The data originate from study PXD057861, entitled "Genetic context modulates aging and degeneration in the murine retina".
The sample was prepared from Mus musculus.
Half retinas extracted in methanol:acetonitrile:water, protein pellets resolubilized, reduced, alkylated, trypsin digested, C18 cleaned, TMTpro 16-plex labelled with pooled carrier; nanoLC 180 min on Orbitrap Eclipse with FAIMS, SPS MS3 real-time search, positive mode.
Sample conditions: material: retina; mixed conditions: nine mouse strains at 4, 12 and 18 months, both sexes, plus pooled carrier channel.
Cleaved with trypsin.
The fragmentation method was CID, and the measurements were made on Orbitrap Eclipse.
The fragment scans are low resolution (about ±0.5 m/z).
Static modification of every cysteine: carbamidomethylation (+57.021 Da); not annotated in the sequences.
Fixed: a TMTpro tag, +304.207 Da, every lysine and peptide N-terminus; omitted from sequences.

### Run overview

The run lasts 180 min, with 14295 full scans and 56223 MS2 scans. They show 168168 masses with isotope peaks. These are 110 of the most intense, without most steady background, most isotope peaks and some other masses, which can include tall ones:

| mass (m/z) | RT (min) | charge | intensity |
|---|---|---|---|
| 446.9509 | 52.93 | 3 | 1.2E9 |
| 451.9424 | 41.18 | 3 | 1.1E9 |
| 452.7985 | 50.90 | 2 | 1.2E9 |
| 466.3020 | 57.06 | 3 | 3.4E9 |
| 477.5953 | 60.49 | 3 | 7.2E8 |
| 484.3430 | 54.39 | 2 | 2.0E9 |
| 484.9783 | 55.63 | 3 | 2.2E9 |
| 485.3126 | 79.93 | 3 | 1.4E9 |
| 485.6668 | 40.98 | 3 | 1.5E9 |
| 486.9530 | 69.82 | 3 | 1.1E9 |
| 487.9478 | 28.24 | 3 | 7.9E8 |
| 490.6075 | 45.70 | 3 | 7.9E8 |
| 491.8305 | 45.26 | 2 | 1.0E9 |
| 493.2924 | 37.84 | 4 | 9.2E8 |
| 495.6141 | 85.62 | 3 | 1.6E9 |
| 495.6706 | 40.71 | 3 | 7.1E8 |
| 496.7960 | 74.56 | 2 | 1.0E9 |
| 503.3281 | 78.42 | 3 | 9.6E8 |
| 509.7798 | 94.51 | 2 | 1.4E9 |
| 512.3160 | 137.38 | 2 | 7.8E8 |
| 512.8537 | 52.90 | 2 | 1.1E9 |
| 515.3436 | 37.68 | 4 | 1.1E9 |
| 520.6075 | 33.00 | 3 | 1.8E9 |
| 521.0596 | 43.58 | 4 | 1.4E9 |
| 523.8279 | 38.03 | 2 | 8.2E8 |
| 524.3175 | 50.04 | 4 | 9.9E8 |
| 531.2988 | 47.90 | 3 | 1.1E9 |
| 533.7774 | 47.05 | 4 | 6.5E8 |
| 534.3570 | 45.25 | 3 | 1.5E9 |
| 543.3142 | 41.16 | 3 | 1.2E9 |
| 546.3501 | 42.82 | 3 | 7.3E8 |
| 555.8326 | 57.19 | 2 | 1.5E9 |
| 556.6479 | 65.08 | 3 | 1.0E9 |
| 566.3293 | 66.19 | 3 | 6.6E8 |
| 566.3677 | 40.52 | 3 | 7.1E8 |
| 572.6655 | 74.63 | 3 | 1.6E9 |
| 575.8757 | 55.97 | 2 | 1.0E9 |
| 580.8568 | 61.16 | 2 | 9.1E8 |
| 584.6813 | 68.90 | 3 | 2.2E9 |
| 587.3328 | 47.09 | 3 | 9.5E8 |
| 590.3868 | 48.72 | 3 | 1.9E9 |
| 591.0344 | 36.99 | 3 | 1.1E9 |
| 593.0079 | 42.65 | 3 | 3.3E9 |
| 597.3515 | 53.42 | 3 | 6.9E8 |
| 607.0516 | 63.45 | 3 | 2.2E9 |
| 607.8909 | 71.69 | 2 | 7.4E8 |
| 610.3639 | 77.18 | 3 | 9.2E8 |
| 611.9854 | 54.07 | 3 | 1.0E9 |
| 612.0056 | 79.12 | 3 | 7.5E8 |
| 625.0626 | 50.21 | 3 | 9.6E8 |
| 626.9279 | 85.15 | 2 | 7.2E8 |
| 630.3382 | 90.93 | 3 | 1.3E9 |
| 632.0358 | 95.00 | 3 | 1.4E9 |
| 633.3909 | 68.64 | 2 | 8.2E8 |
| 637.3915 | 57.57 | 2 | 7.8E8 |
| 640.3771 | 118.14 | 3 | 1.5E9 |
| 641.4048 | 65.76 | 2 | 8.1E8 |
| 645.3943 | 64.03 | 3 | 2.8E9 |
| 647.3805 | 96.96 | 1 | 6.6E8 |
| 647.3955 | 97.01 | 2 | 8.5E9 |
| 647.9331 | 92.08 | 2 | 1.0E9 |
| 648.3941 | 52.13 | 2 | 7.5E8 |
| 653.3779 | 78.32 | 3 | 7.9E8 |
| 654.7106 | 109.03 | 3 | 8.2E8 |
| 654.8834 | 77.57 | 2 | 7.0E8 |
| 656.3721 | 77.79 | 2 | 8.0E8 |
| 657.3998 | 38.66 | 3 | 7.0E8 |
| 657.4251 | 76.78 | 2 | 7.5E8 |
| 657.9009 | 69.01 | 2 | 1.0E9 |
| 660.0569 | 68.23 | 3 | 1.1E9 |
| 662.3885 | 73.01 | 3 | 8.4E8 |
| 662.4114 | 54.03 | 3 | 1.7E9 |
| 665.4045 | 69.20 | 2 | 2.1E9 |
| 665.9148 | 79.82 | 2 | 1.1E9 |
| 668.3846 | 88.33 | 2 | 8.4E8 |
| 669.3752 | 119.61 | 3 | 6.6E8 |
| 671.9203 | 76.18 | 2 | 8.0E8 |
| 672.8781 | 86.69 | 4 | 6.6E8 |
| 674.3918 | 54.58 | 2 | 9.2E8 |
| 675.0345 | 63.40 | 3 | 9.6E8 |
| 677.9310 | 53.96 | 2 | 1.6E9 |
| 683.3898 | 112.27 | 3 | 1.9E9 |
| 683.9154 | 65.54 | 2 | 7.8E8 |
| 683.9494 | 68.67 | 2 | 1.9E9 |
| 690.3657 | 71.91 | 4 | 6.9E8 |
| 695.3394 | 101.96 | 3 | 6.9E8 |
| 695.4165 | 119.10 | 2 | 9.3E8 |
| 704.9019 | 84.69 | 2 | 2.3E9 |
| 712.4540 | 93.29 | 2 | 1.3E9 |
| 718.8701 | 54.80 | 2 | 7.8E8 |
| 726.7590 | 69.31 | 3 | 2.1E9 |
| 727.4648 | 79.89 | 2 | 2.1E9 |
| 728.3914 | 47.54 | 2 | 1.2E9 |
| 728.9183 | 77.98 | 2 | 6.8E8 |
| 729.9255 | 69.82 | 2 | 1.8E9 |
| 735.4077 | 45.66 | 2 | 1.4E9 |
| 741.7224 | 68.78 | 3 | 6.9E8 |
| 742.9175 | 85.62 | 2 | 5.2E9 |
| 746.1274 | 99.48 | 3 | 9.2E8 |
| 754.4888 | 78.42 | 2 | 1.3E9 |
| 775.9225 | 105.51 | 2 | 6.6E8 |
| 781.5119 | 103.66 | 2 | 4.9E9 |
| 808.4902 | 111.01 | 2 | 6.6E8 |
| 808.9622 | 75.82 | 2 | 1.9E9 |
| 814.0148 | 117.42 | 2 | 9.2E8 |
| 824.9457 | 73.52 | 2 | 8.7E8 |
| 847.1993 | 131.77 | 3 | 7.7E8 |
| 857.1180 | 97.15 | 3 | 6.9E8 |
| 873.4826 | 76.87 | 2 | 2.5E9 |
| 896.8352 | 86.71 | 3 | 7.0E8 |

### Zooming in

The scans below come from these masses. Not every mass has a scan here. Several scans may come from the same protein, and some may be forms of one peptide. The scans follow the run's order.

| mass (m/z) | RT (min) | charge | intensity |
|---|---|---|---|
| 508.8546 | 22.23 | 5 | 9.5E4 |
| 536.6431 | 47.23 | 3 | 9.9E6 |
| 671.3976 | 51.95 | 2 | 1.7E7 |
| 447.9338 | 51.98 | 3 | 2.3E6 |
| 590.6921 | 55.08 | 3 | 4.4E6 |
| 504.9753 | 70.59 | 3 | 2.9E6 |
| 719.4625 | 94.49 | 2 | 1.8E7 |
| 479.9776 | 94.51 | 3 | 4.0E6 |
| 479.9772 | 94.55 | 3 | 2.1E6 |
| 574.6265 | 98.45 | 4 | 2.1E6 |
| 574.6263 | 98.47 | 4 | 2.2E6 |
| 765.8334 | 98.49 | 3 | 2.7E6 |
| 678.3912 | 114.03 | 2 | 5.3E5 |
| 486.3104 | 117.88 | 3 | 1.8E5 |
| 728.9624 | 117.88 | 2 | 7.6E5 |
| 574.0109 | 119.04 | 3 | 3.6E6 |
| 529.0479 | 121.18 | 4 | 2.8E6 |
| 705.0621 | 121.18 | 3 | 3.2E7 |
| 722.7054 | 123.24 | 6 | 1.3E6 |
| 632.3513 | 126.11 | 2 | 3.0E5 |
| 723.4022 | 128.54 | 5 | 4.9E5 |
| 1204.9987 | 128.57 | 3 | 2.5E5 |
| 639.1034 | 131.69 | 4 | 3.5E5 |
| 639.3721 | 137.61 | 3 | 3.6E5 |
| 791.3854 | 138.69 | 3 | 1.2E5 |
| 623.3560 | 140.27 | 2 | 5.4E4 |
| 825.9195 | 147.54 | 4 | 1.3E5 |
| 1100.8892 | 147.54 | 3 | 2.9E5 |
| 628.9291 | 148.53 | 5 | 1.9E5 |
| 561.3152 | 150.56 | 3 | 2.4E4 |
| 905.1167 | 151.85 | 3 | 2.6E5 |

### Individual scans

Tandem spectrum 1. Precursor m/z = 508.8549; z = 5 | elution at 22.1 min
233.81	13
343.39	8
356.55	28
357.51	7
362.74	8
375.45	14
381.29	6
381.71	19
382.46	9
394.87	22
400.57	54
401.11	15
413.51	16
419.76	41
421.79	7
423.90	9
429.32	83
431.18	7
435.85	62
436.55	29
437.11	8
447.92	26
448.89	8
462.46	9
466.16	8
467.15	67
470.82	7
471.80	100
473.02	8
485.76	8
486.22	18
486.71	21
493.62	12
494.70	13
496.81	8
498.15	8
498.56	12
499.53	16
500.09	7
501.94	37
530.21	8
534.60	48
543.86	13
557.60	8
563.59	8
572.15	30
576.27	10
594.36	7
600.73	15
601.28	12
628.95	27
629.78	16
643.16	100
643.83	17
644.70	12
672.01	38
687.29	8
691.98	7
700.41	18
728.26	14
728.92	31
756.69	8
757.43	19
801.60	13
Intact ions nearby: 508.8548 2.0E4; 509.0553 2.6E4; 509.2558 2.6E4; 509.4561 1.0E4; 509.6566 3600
Peak assignments: 466.16 y4; 233.81 y4 2+; 594.36 y11 2+; 643.16 y12 2+ +P; 429.32 y12 3+; 467.15 y14 3+ +GG; 400.57 b6 2+; 435.85 b7 2+ +A; 628.95 b13 2+; 572.15 a3 or b11 2+; 728.26 b5 or y15 2+
Putative peptide: AHSAGAAASGGGGPQAQAHGEPHGR - high, 98%

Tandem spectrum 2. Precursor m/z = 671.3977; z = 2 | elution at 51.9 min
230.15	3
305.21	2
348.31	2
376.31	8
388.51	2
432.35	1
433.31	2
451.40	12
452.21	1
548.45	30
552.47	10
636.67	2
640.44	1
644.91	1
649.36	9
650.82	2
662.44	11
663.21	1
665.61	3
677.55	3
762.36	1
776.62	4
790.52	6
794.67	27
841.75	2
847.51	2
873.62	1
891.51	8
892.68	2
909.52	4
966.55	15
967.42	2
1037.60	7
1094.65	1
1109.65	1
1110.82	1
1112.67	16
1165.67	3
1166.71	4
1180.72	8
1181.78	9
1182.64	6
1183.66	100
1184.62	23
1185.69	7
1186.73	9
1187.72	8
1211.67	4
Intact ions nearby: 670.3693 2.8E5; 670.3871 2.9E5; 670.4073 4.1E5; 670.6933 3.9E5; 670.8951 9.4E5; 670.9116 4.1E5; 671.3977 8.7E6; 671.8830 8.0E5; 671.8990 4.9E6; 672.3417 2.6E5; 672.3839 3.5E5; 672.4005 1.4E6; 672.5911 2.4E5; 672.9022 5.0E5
Peak assignments: 451.40 y1 +K; 552.47 y2 +T; 665.61 y3 +L; 794.67 y4 +E; 909.52 y5 +D; 966.55 y6 +G; 376.31 b1 +A; 548.45 b3 +GD; 677.55 b4 +E; 790.52 b5 +L; 891.51 b6 +T; 776.62 y4-H2O; 348.31 a1; 649.36 a4; 662.44 precursor-H2O 2+; 452.21 y1 13C; 892.68 b6 13C; 967.42 y6 13C
Putative peptide: AGDELTK - high, 99%

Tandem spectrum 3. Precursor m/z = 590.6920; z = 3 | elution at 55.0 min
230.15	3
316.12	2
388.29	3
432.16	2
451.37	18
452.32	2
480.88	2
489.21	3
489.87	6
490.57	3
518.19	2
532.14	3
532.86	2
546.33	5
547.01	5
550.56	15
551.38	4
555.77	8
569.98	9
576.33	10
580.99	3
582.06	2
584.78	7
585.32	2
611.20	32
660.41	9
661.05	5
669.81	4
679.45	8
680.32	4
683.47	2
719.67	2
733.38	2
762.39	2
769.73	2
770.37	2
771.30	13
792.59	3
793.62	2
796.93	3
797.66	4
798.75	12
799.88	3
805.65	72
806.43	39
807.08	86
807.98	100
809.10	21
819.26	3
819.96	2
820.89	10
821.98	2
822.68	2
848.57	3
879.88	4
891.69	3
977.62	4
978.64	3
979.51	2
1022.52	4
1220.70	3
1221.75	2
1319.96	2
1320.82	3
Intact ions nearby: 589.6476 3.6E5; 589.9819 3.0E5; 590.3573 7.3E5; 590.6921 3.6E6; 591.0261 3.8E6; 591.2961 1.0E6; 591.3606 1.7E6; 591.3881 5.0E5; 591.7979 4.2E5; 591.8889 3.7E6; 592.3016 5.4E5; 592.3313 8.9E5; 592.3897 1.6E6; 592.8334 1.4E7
Peak assignments: 451.37 y1 +K; 550.56 y2 +V; 679.45 y3 +E; 891.69 b5; 546.33 b7 2+ +SI; 1220.70 b8 +E; 611.20 b8 2+; 1319.96 b9 +V; 660.41 b9 2+; 452.32 y1 13C; 551.38 y2 13C; 680.32 y3 13C; 1221.75 b8 13C
Putative peptide: TRETVSIEVK - high, 99%

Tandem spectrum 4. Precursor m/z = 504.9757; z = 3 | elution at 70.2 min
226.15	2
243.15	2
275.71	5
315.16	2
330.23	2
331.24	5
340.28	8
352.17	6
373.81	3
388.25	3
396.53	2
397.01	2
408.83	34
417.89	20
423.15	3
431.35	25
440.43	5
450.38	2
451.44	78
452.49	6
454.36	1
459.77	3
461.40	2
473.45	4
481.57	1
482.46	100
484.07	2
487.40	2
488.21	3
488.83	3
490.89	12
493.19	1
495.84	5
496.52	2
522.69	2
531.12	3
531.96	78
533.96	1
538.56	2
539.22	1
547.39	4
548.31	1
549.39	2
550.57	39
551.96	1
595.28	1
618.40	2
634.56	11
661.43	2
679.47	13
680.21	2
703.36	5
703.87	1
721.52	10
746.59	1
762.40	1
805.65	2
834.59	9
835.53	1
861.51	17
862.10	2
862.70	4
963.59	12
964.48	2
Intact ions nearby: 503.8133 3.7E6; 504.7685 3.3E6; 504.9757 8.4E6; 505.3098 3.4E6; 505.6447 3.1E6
Compared with scan 3, the neutral mass is about 257.15 Da lighter. The peaks in common include that scan's y1, y2 and y3. Shifted by that mass, divided by the ion's charge: that scan's b5 to 634.56 (b3 here), b7 2+ to 417.89 (b5 2+ here), b8 to 963.59 (b6 here), b8 2+ to 482.46 (b6 2+ here), b9 2+ to 531.96 (b7 2+ here).
Peak assignments: 451.44 y1 +K; 550.57 y2 +V; 679.47 y3 +E; 340.28 y3 2+; 397.01 y4 2+ +I; 440.43 y5 2+ +S; 634.56 b3 +ETV; 721.52 b4 +S; 834.59 b5 +I; 417.89 b5 2+; 963.59 b6 +E; 482.46 b6 2+; 531.96 b7 2+ +V; 431.35 y5-H2O 2+; 408.83 b5-H2O 2+; 473.45 b6-H2O 2+; 452.49 y1 13C; 835.53 b5 13C; 964.48 b6 13C
Putative peptide: ETVSIEVK - high, 98%

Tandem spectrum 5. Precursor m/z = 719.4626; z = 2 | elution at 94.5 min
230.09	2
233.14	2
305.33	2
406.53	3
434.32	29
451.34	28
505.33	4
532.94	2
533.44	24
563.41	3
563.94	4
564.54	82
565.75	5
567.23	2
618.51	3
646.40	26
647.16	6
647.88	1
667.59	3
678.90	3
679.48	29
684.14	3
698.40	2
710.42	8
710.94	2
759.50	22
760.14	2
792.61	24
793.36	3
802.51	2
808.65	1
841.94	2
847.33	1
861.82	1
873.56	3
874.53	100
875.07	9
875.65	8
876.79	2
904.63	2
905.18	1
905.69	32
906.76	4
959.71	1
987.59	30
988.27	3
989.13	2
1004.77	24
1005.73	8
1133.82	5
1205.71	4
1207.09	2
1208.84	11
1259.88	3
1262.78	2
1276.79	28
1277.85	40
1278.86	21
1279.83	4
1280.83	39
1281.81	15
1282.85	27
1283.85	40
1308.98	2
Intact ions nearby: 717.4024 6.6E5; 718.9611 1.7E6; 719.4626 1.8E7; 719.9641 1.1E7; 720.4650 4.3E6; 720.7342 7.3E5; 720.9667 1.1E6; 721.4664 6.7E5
Peak assignments: 451.34 y1 +K; 564.54 y2 +I; 679.48 y3 +D; 792.61 y4 +L; 905.69 y5 +L; 1004.77 y6 +V; 434.32 b1 +E; 533.44 b2 +V; 646.40 b3 +L; 759.50 b4 +L; 874.53 b5 +D; 987.59 b6 +I; 505.33 a2; 618.51 a3; 710.42 precursor-H2O 2+; 906.76 y5 13C; 1005.73 y6 13C
Putative peptide: EVLLDIK - high, 99%

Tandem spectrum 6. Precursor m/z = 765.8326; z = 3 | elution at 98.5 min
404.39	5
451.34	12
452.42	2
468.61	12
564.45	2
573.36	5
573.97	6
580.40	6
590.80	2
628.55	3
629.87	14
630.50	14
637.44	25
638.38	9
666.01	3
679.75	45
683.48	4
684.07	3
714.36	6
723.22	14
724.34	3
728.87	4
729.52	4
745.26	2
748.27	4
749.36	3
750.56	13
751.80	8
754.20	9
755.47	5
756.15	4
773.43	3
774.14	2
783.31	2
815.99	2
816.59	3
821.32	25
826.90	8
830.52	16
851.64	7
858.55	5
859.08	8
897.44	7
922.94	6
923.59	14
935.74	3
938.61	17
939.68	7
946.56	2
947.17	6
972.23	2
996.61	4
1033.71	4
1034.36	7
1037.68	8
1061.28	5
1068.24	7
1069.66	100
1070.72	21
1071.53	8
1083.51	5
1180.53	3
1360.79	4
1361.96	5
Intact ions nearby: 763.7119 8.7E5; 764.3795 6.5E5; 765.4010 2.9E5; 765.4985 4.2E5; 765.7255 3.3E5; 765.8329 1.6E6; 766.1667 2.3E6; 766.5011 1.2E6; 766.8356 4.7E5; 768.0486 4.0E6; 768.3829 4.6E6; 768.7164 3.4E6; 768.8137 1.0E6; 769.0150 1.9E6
Peak assignments: 451.34 y1 +K; 580.40 y2 +E; 637.44 y3 +G; 750.56 y4 +L; 851.64 y5 +T; 938.61 y6 +S; 1037.68 y7 +V; 1360.79 y10 +PLL; 946.56 y12 2+ +VK; 404.39 b1 +V; 935.74 b3 +VK; 468.61 b3 2+; 629.87 b6 2+ +PLL; 679.75 b7 2+ +V; 723.22 b8 2+ +S; 830.52 b10 2+ +TL; 821.32 b10-H2O 2+; 452.42 y1 13C; 638.38 y3 13C; 939.68 y6 13C
Putative peptide: VVKPLLVSTLGEK - high, 99%

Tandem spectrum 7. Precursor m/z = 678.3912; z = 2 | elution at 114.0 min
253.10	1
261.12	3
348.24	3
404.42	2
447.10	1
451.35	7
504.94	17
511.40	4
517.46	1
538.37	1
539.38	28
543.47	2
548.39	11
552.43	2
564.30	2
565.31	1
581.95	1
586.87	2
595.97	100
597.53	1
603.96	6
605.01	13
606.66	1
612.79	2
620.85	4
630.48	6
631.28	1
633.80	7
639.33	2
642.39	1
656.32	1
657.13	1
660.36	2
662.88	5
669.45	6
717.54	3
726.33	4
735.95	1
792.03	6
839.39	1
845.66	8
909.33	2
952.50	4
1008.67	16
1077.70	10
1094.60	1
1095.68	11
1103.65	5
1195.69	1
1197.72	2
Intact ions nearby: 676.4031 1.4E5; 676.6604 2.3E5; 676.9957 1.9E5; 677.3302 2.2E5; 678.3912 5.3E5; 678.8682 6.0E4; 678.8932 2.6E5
Peak assignments: 261.12 y2 +LE; 348.24 y3 +S; 511.40 y4 +Y; 726.33 y6 +SQ; 952.50 y8 +LL; 404.42 b1 +V; 630.48 b3 +LL; 717.54 b4 +S; 845.66 b5 +Q; 1008.67 b6 +Y; 1095.68 b7 +S; 1077.70 b7-H2O; 669.45 precursor-H2O 2+; 631.28 b3 13C
Putative peptide: VLLSQYSLE - high, 99%

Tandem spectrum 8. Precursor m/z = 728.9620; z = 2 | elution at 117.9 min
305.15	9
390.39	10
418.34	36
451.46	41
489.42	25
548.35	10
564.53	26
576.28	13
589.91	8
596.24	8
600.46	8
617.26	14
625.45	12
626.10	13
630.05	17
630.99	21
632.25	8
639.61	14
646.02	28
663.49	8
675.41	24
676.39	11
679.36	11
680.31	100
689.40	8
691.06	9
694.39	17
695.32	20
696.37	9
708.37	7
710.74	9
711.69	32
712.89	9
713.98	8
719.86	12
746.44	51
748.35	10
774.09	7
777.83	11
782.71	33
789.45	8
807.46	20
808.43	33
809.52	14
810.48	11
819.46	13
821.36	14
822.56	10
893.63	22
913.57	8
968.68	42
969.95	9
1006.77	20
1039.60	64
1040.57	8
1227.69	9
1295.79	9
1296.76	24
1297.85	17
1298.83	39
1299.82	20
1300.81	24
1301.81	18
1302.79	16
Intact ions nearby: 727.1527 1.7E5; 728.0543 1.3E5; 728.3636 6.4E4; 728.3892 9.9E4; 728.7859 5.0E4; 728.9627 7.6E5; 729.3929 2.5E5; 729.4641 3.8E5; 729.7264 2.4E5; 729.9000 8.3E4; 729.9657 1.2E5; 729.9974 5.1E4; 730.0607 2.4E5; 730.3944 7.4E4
Peak assignments: 451.46 y1 +K; 564.53 y2 +L; 711.69 y3 +F; 782.71 y4 +A; 968.68 y5 +W; 1039.60 y6 +A; 418.34 b1 +I; 489.42 b2 +A; 675.41 b3 +W; 746.44 b4 +A; 893.63 b5 +F; 1006.77 b6 +L; 390.39 a1; 719.86 precursor-H2O 2+; 676.39 b3 13C; 1040.57 y6 13C
Putative peptide: IAWAFLK - high, 99%

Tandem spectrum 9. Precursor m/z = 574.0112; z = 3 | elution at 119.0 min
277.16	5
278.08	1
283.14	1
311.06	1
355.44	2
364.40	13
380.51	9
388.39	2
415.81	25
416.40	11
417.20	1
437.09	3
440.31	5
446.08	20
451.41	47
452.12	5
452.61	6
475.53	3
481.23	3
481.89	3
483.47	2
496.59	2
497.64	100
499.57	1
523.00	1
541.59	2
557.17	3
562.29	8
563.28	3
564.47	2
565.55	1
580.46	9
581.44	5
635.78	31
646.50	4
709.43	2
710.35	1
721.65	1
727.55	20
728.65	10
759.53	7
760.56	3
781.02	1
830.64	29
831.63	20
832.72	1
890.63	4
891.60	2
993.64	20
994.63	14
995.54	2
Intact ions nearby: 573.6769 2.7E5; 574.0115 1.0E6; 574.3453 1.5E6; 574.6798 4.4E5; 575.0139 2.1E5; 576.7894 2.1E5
Peak assignments: 451.41 y1 +K; 580.46 y2 +E; 727.55 y3 +F; 364.40 y3 2+; 890.63 y4 +Y; 446.08 y4 2+; 481.23 y5 2+ +A; 646.50 b3 +VEL; 759.53 b4 +I; 380.51 b4 2+; 830.64 b5 +A; 415.81 b5 2+; 993.64 b6 +Y; 497.64 b6 2+; 635.78 b8 2+ +FE; 581.44 y2 13C; 728.65 y3 13C; 760.56 b4 13C; 831.63 b5 13C; 891.60 y4 13C; 994.63 b6 13C
Putative peptide: VELIAYFEK - high, 99%

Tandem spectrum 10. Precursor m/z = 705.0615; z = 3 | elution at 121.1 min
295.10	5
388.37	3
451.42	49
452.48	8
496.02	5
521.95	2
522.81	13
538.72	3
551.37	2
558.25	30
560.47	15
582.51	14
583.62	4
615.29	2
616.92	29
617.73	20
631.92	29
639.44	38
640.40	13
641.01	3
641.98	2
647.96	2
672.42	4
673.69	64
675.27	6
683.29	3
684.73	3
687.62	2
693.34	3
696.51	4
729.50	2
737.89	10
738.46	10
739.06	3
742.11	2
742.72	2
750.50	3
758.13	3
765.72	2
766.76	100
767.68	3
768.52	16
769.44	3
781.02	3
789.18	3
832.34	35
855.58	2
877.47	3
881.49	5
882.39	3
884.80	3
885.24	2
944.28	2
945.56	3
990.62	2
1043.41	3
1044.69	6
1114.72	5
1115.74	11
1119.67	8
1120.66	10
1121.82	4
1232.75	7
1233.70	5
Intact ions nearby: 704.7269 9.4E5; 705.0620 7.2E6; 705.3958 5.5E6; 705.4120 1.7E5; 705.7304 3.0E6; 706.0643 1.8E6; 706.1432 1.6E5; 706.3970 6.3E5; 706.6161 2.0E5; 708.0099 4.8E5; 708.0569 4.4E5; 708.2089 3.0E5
Peak assignments: 451.42 y1 +K; 582.51 y2 +M; 639.44 y3 +G; 768.52 y4 +E; 881.49 y5 +I; 877.47 b5; 990.62 b6 +L; 496.02 b6 2+; 1119.67 b7 +E; 560.47 b7 2+; 1232.75 b8 +I; 616.92 b8 2+; 673.69 b9 2+ +I; 737.89 b10 2+ +E; 766.76 b11 2+ +G; 832.34 b12 2+ +M; 750.50 y4-H2O; 551.37 b7-H2O 2+; 452.48 y1 13C; 583.62 y2 13C; 640.40 y3 13C; 769.44 y4 13C; 882.39 y5 13C; 1233.70 b8 13C
Putative peptide: TLNDELEIIEGMK - high, 99%

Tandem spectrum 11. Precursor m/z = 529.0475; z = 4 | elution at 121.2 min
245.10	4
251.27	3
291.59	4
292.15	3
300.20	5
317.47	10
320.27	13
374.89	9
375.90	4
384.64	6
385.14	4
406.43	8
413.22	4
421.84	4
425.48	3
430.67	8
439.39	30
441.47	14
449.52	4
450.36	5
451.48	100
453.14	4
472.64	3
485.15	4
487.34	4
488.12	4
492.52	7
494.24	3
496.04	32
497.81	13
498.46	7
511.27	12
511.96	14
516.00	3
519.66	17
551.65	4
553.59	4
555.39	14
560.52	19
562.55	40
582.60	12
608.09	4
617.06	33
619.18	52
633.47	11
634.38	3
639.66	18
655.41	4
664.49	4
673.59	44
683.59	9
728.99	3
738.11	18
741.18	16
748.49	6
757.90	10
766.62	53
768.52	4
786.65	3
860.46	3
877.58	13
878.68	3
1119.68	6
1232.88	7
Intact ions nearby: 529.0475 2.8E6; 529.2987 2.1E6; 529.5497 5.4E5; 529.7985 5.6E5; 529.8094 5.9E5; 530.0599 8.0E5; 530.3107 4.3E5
Same neutral mass as scan 10, at another charge and at about the same time. Recurring here: scan 10's b8 2+, b9 2+, b10 2+, b11 2+, y1, y2, y3 and y4.
Peak assignments: 451.48 y1 +K; 582.60 y2 +M; 639.66 y3 +G; 320.27 y3 2+; 768.52 y4 +E; 441.47 y5 2+ +I; 497.81 y6 2+ +I; 562.55 y7 2+ +E; 619.18 y8 2+ +L; 683.59 y9 2+ +E; 741.18 y10 2+ +D; 406.43 b1 +T; 519.66 b2 +L; 633.47 b3 +N; 317.47 b3 2+; 748.49 b4 +D; 374.89 b4 2+; 877.58 b5 +E; 439.39 b5 2+; 496.04 b6 2+ +L; 1119.68 b7 +E; 560.52 b7 2+; 1232.88 b8 +I; 617.06 b8 2+; 673.59 b9 2+ +I; 738.11 b10 2+ +E; 766.62 b11 2+ +G; 608.09 b8-H2O 2+; 757.90 b11-H2O 2+; 634.38 b3 13C; 878.68 b5 13C
Putative peptide: TLNDELEIIEGMK - high, 99%

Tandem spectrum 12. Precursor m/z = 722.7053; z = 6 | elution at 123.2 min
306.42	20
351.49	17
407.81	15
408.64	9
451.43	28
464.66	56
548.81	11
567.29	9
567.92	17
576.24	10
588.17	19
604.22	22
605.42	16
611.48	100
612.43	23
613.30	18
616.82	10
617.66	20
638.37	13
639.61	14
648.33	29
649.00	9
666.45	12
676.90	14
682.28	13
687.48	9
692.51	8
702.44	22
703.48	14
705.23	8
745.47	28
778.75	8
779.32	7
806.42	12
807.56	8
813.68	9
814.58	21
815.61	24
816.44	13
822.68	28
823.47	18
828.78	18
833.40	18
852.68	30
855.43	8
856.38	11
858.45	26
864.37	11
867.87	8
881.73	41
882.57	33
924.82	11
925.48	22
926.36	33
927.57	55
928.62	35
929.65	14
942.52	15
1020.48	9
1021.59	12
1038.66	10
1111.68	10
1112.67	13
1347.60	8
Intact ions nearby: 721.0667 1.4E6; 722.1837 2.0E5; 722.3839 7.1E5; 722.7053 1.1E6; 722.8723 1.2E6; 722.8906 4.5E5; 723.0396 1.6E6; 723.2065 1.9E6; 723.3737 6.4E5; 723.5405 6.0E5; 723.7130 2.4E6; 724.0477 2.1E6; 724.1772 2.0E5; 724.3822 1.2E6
Peak assignments: 451.43 y1 +K; 611.48 y2 +C; 306.42 y2 2+; 881.73 y13 2+; 814.58 b5; 927.57 b6 +L; 464.66 b6 2+; 1111.68 b8 +PS; 612.43 y2 13C; 928.62 b6 13C
Putative peptide: APMPLLPSPPPPEPESSEDPISPPEPQDLSSSICK - fairly high, 90%

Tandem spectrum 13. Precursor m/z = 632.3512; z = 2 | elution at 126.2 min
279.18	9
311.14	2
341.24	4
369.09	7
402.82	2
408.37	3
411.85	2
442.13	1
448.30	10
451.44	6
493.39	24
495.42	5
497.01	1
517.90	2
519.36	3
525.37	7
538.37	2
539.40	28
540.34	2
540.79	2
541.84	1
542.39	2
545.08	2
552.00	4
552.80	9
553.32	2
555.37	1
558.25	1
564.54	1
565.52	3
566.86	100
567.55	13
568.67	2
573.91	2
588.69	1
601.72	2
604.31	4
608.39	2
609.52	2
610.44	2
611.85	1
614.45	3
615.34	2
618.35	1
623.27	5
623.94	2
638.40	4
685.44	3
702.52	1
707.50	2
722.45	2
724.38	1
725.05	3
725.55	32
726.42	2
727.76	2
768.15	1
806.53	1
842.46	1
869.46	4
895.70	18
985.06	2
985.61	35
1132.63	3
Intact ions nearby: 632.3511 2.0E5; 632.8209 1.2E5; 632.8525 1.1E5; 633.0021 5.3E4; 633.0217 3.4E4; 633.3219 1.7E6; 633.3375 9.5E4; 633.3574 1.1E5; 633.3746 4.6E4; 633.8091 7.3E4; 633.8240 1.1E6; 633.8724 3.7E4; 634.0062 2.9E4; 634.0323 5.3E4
Peak assignments: 279.18 y2 +FI; 539.40 y4 +PY; 525.37 b2 +GY; 638.40 b3 +I; 725.55 b4 +S; 985.61 b6 +PY; 1132.63 b7 +F; 608.39 y5-H2O; 707.50 b4-H2O; 540.34 y4 13C; 726.42 b4 13C
Putative peptide: GYISPYFI - high, 99%

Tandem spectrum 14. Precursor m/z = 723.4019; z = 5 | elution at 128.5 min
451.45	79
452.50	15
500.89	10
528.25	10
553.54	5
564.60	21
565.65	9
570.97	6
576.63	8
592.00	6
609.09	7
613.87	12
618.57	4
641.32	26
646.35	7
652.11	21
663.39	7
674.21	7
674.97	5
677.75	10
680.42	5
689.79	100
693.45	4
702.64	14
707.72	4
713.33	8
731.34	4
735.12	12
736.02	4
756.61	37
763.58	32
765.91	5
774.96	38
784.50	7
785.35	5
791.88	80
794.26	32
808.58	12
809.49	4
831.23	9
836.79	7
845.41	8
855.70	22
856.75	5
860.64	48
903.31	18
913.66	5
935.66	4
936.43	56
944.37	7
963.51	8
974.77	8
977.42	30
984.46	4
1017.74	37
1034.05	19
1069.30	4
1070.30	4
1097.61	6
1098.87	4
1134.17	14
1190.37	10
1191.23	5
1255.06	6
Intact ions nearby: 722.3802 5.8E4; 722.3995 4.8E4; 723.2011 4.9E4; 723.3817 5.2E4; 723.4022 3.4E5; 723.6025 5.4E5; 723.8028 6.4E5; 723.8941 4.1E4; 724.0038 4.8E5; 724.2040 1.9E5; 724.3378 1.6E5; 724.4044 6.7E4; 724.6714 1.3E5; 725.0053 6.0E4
Peak assignments: 451.45 y1 +K; 564.60 y2 +L; 693.45 y3 +E; 808.58 y4 +D; 831.23 y12 2+; 576.63 b5 2+; 677.75 b7 2+ +TT; 735.12 b8 2+ +D; 791.88 b9 2+ +L; 855.70 b10 2+ +Q; 977.42 b12 2+ +DQ; 1034.05 b13 2+ +I; 1069.30 b14 2+ +A; 1190.37 b16 2+ +EL; 452.50 y1 13C; 565.65 y2 13C; 809.49 y4 13C
Putative peptide: KLDGETTDLQDQIAELQAQVDELK - high, 99%

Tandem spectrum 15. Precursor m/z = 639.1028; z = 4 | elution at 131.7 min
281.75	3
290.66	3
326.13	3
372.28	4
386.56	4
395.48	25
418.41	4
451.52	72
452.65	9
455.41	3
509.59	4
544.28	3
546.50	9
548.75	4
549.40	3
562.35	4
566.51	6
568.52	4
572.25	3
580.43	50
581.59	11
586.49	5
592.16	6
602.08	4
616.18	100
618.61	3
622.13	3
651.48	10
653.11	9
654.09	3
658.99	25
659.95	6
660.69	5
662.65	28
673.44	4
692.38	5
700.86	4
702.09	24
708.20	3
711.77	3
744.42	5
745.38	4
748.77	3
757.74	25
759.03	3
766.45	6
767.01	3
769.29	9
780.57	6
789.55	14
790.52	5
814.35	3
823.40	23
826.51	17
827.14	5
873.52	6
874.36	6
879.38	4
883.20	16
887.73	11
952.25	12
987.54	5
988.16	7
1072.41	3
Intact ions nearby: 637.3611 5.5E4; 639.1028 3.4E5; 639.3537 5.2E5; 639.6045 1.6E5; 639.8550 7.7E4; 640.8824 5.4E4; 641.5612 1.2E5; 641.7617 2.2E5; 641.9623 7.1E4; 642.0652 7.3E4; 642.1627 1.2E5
Peak assignments: 451.52 y1 +K; 580.43 y2 +E; 651.48 y3 +A; 780.57 y4 +E; 662.65 y9 2+; 769.29 y11 2+ +NV; 826.51 y12 2+ +D; 883.20 y13 2+ +L; 418.41 b1 +L; 546.50 b2 +Q; 789.55 b4 +NE; 395.48 b4 2+; 616.18 b8 2+; 823.40 b12 2+; 887.73 b13 2+ +E; 952.25 b14 2+ +E; 757.74 b11-H2O 2+; 452.65 y1 13C; 581.59 y2 13C; 790.52 b4 13C
Putative peptide: LQNELDNVSTLLEEAEK - high, 99%

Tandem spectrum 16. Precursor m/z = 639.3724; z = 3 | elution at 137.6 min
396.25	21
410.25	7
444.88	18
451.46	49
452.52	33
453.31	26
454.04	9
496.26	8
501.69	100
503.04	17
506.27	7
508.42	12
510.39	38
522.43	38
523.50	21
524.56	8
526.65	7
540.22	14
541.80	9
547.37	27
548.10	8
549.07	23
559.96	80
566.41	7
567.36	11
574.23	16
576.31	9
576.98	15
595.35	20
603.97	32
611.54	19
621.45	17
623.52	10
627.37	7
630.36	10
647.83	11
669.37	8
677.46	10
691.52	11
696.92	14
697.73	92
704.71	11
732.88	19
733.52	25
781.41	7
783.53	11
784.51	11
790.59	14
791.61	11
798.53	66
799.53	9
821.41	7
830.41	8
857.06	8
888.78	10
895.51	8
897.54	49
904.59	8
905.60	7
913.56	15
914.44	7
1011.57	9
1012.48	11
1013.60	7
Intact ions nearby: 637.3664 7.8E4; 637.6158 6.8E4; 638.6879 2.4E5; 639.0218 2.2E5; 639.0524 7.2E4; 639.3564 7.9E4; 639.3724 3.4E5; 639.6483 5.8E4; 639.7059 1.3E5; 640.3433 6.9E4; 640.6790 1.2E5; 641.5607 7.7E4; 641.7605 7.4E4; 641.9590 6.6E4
Peak assignments: 630.36 y6; 798.53 y8 +PA; 897.54 y9 +V; 691.52 b4; 559.96 b8 2+; 821.41 b13 2+; 857.06 b14 2+ +A; 781.41 y8-NH3; 799.53 y8 13C
Putative peptide: ISSVQSIVPALEIANA - fairly high, 85%; something else - very low, 15%

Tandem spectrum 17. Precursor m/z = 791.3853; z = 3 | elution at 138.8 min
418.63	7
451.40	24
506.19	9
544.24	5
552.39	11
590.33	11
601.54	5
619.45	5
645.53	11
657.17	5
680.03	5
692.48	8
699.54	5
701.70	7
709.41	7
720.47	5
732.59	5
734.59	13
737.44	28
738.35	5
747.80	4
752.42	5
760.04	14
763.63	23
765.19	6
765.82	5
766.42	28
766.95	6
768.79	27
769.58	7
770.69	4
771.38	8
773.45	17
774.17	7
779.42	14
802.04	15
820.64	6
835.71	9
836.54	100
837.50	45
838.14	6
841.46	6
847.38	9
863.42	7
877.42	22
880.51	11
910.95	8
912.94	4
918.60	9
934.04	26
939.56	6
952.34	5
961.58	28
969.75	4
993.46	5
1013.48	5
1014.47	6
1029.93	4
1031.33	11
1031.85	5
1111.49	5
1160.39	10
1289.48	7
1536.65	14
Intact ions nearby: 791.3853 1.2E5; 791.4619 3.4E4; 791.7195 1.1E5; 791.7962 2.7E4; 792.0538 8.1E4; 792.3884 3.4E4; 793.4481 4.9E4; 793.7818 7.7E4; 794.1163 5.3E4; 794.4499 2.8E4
Peak assignments: 506.19 y4; 619.45 y5 +I; 766.42 y6 +F; 880.51 y7 +N; 993.46 y8 +L; 1536.65 y13; 590.33 b3 +ITA; 737.44 b4 +F; 836.54 b5 +V; 877.42 b13 2+; 934.04 b14 2+ +I; 863.42 y7-NH3; 738.35 b4 13C; 837.50 b5 13C
Putative peptide: ITAFVPNDGCLNFIEEND - high, 99%

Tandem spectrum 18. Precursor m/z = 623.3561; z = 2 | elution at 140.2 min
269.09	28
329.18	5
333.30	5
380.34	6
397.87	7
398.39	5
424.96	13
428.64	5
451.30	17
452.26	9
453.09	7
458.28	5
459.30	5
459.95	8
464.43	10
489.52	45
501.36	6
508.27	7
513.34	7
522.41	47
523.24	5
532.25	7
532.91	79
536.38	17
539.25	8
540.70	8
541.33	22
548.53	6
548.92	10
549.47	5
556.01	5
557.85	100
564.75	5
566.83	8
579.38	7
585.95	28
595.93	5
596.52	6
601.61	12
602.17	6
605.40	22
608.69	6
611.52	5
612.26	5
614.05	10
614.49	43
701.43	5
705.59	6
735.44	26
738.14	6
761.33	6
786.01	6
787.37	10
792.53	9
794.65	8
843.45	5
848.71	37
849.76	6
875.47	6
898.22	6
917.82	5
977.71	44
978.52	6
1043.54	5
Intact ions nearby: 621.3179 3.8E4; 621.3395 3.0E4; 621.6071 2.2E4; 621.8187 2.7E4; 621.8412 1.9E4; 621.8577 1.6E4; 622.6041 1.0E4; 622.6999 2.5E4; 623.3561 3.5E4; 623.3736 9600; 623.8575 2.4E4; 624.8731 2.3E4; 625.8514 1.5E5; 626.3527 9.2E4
Peak assignments: 269.09 y2 +SY; 398.39 y3 +E; 794.65 y7; 735.44 b4; 848.71 b5 +L; 977.71 b6 +E; 614.49 precursor-H2O 2+; 849.76 b5 13C; 978.52 b6 13C
Putative peptide: FGLLLESY - fairly high, 95%

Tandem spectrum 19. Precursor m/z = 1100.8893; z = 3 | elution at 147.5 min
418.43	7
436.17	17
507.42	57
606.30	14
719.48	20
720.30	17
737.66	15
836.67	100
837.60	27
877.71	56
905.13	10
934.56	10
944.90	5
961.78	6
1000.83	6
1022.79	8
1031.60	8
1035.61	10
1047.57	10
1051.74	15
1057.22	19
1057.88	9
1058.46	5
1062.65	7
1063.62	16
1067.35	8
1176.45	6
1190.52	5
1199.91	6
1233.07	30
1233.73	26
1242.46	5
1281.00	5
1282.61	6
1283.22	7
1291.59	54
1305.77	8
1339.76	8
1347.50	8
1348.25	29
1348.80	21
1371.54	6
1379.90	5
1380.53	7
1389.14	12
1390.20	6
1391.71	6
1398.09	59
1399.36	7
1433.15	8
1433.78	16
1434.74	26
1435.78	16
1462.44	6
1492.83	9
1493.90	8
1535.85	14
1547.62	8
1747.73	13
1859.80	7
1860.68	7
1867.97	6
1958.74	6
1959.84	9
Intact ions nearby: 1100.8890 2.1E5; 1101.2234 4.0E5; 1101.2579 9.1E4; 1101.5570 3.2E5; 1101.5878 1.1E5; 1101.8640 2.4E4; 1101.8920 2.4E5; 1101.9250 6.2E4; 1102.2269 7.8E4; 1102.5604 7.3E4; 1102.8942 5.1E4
Against scan 17, the neutral mass is about 928.51 Da heavier. The peaks in common include that scan's b4, b5 and b13 2+. Shifted by that mass, divided by the ion's charge: that scan's b14 2+ to 1398.09 (b22 2+ here), y4 to 1434.74 (y13 here).
Peak assignments: 436.17 y4; 507.42 y5 +A; 606.30 y6 +V; 719.48 y7 +L; 1062.65 y10 +DEV; 1305.77 y12 +EN; 1434.74 y13 +E; 905.13 y16 2+ +NFI; 961.78 y17 2+ +L; 1391.71 y25 2+; 418.43 b1 +I; 737.66 b4 +TAF; 836.67 b5 +V; 1047.57 b7 +PN; 1379.90 b10 +DGC; 1492.83 b11 +L; 877.71 b13 2+ +NF; 1242.46 b19 2+; 1291.59 b20 2+ +V; 1348.25 b21 2+ +L; 1398.09 b22 2+ +V; 1233.07 y22 2+ or b19-H2O 2+; 1389.14 b22-H2O 2+ or b22-NH3 2+; 837.60 b5 13C; 1435.78 y13 13C; 1493.90 b11 13C
Putative peptide: ITAFVPNDGCLNFIEENDEVLVAGFGR - high, 99%

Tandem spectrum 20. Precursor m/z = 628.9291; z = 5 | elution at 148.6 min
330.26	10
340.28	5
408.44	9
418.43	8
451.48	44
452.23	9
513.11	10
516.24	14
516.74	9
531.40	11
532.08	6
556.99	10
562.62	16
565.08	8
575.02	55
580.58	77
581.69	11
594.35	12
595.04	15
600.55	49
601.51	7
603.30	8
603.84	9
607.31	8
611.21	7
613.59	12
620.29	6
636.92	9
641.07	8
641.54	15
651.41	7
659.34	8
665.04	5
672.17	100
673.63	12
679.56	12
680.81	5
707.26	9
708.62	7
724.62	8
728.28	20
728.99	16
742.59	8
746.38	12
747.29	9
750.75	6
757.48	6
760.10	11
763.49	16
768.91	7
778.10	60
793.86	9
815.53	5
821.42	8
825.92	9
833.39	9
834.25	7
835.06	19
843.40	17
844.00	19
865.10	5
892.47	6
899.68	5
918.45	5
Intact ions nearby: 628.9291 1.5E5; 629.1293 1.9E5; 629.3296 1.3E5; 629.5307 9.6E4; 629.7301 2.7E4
Peak assignments: 451.48 y1 +K; 580.58 y2 +E; 679.56 y3 +V; 672.17 y9 2+; 418.43 b1 +I; 531.40 b2 +L; 575.02 b8 2+; 742.59 b11 2+ +GYD; 778.10 b12 2+ +A; 641.54 b3-H2O; 815.53 b5-H2O; 581.69 y2 13C
Putative peptide: ILQSSSEVGYDAMLGDFVNMVEK - high, 99%

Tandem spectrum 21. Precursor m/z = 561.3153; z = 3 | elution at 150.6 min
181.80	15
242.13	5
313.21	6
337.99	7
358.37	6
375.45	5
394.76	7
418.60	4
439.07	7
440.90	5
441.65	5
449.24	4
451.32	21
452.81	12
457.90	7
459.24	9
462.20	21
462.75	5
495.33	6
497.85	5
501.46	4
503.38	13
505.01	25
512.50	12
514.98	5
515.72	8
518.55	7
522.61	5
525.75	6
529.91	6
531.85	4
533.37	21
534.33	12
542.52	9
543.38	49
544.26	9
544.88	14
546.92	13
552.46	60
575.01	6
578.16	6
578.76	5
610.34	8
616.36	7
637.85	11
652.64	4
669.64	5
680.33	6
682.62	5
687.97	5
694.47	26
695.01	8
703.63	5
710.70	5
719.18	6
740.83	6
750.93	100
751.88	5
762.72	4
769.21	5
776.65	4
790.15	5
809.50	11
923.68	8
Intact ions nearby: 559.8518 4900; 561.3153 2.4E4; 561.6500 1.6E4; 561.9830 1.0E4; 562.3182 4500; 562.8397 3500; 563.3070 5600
Peak assignments: 459.24 b6 2+; 637.85 b9 2+ +LPF; 694.47 b10 2+ +L; 750.93 b11 2+ +L
Putative peptide: LCPGGQLPFLLY - medium, 70%; something else - very low, 30%

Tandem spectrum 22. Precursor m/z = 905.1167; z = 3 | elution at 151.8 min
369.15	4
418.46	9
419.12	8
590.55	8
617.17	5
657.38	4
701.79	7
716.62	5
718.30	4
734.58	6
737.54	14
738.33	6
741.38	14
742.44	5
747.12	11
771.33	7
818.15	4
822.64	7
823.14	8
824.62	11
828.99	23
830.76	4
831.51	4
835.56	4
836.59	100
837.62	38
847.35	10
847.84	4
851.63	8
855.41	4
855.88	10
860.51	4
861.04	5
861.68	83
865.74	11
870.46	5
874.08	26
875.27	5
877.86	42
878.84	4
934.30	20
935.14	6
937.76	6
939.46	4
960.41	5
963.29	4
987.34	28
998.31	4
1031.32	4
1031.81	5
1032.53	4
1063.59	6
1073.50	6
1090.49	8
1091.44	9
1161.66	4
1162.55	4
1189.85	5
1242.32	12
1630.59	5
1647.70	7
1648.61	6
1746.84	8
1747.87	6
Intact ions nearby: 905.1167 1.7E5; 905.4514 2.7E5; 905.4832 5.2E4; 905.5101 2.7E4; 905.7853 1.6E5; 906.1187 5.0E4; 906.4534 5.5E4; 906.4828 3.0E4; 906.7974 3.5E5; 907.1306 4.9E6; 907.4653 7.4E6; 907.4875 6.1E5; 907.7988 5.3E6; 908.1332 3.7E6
Relative to scan 17, the neutral mass is about 341.19 Da heavier. Recurring here: that scan's b3, b4, b5, b13 2+ and b14 2+. Shifted by that mass: scan 17's y4 to 847.35 (y7 here), y5 to 960.41 (y8 here).
Peak assignments: 718.30 y6; 847.35 y7 +E; 960.41 y8 +I; 418.46 b1 +I; 590.55 b3 +TA; 737.54 b4 +F; 836.59 b5 +V; 1162.55 b8 +PND; 747.12 b11 2+ +GCL; 877.86 b13 2+ +NF; 934.30 b14 2+ +I; 1242.32 b19 2+; 1090.49 y9-NH3; 837.62 b5 13C
Putative peptide: ITAFVPNDGCLNFIEENDEVL - fairly high, 90%

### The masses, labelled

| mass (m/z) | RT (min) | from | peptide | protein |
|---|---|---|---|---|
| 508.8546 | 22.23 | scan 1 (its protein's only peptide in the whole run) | AHSAGAAASGGGGPQAQAHGEPHGR | Mepce (rests on one peptide) |
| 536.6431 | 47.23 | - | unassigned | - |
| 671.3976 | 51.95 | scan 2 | AGDELTK | Pacsin1 (or a close relative) |
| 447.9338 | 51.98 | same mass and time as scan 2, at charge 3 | AGDELTK | Pacsin1 (or a close relative) |
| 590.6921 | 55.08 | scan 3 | TRETVSIEVK | Mecp2 |
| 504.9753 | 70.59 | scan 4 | ETVSIEVK | Mecp2 |
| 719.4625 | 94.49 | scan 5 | EVLLDIK | Pacsin1 (or a close relative) |
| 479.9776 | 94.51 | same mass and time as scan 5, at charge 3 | EVLLDIK | Pacsin1 (or a close relative) |
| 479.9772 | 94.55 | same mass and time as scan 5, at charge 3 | EVLLDIK | Pacsin1 (or a close relative) |
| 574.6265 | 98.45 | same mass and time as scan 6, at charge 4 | VVKPLLVSTLGEK | Mecp2 |
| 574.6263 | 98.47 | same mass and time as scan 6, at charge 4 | VVKPLLVSTLGEK | Mecp2 |
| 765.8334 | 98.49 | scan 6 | VVKPLLVSTLGEK | Mecp2 |
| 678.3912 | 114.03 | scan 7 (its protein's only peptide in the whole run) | VLLSQYSLE | Lhfpl3 (rests on one peptide) |
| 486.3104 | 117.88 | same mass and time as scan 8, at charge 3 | IAWAFLK | Ahi1 |
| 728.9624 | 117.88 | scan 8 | IAWAFLK | Ahi1 |
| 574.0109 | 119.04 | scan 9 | VELIAYFEK | Mecp2 |
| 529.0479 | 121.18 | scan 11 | TLNDELEIIEGMK | Hspd1 |
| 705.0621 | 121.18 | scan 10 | TLNDELEIIEGMK | Hspd1 |
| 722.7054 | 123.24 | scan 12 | APMPLLPSPPPPEPESSEDPISPPEPQDLSSSICK | Mecp2 |
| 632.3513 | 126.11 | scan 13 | GYISPYFI | Hspd1 |
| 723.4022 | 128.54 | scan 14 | KLDGETTDLQDQIAELQAQVDELK | Myh10 |
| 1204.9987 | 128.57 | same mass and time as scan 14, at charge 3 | KLDGETTDLQDQIAELQAQVDELK | Myh10 |
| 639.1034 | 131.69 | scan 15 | LQNELDNVSTLLEEAEK | Myh10 |
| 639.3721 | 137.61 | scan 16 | ISSVQSIVPALEIANA | Hspd1 |
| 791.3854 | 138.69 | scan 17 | ITAFVPNDGCLNFIEEND | Rps23 |
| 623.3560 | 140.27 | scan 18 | FGLLLESY | Pik3ca |
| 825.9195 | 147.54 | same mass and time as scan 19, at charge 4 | ITAFVPNDGCLNFIEENDEVLVAGFGR | Rps23 |
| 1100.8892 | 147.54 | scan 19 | ITAFVPNDGCLNFIEENDEVLVAGFGR | Rps23 |
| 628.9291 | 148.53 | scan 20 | ILQSSSEVGYDAMLGDFVNMVEK | Hspd1 |
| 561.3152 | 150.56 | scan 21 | LCPGGQLPFLLY (uncertain) | Clic1, if the peptide is right |
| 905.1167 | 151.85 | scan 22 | ITAFVPNDGCLNFIEENDEVL | Rps23 |

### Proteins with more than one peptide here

- Scans 2 and 5: 2 peptides of Protein kinase C and casein kinase substrate in neurons protein 1 (Pacsin1, Q61644). These scans cover residues 244-250 and 405-411 of its 441 residues. Each could also come from a close relative.
- Scans 3, 4, 6, 9 and 12: 5 peptides of Methyl-CpG-binding protein 2 (Mecp2, Q9Z2D6). These scans cover residues 136-144, 308-317, 319-331 and 378-412 of its 484 residues.
- Scans 10, 11, 13, 16 and 20: 4 peptides of 60 kDa heat shock protein, mitochondrial (Hspd1, P63038). These scans cover residues 206-218, 222-229, 251-266 and 494-516 of its 573 residues.
- Scans 14 and 15: 2 peptides of Myosin-10 (Myh10, Q61879). These scans cover residues 1059-1082 and 1285-1301 of its 1976 residues.
- Scans 17, 19 and 22: 3 peptides of Small ribosomal subunit protein uS12 (Rps23, P62267). These scans cover residues 81-107 of its 143 residues.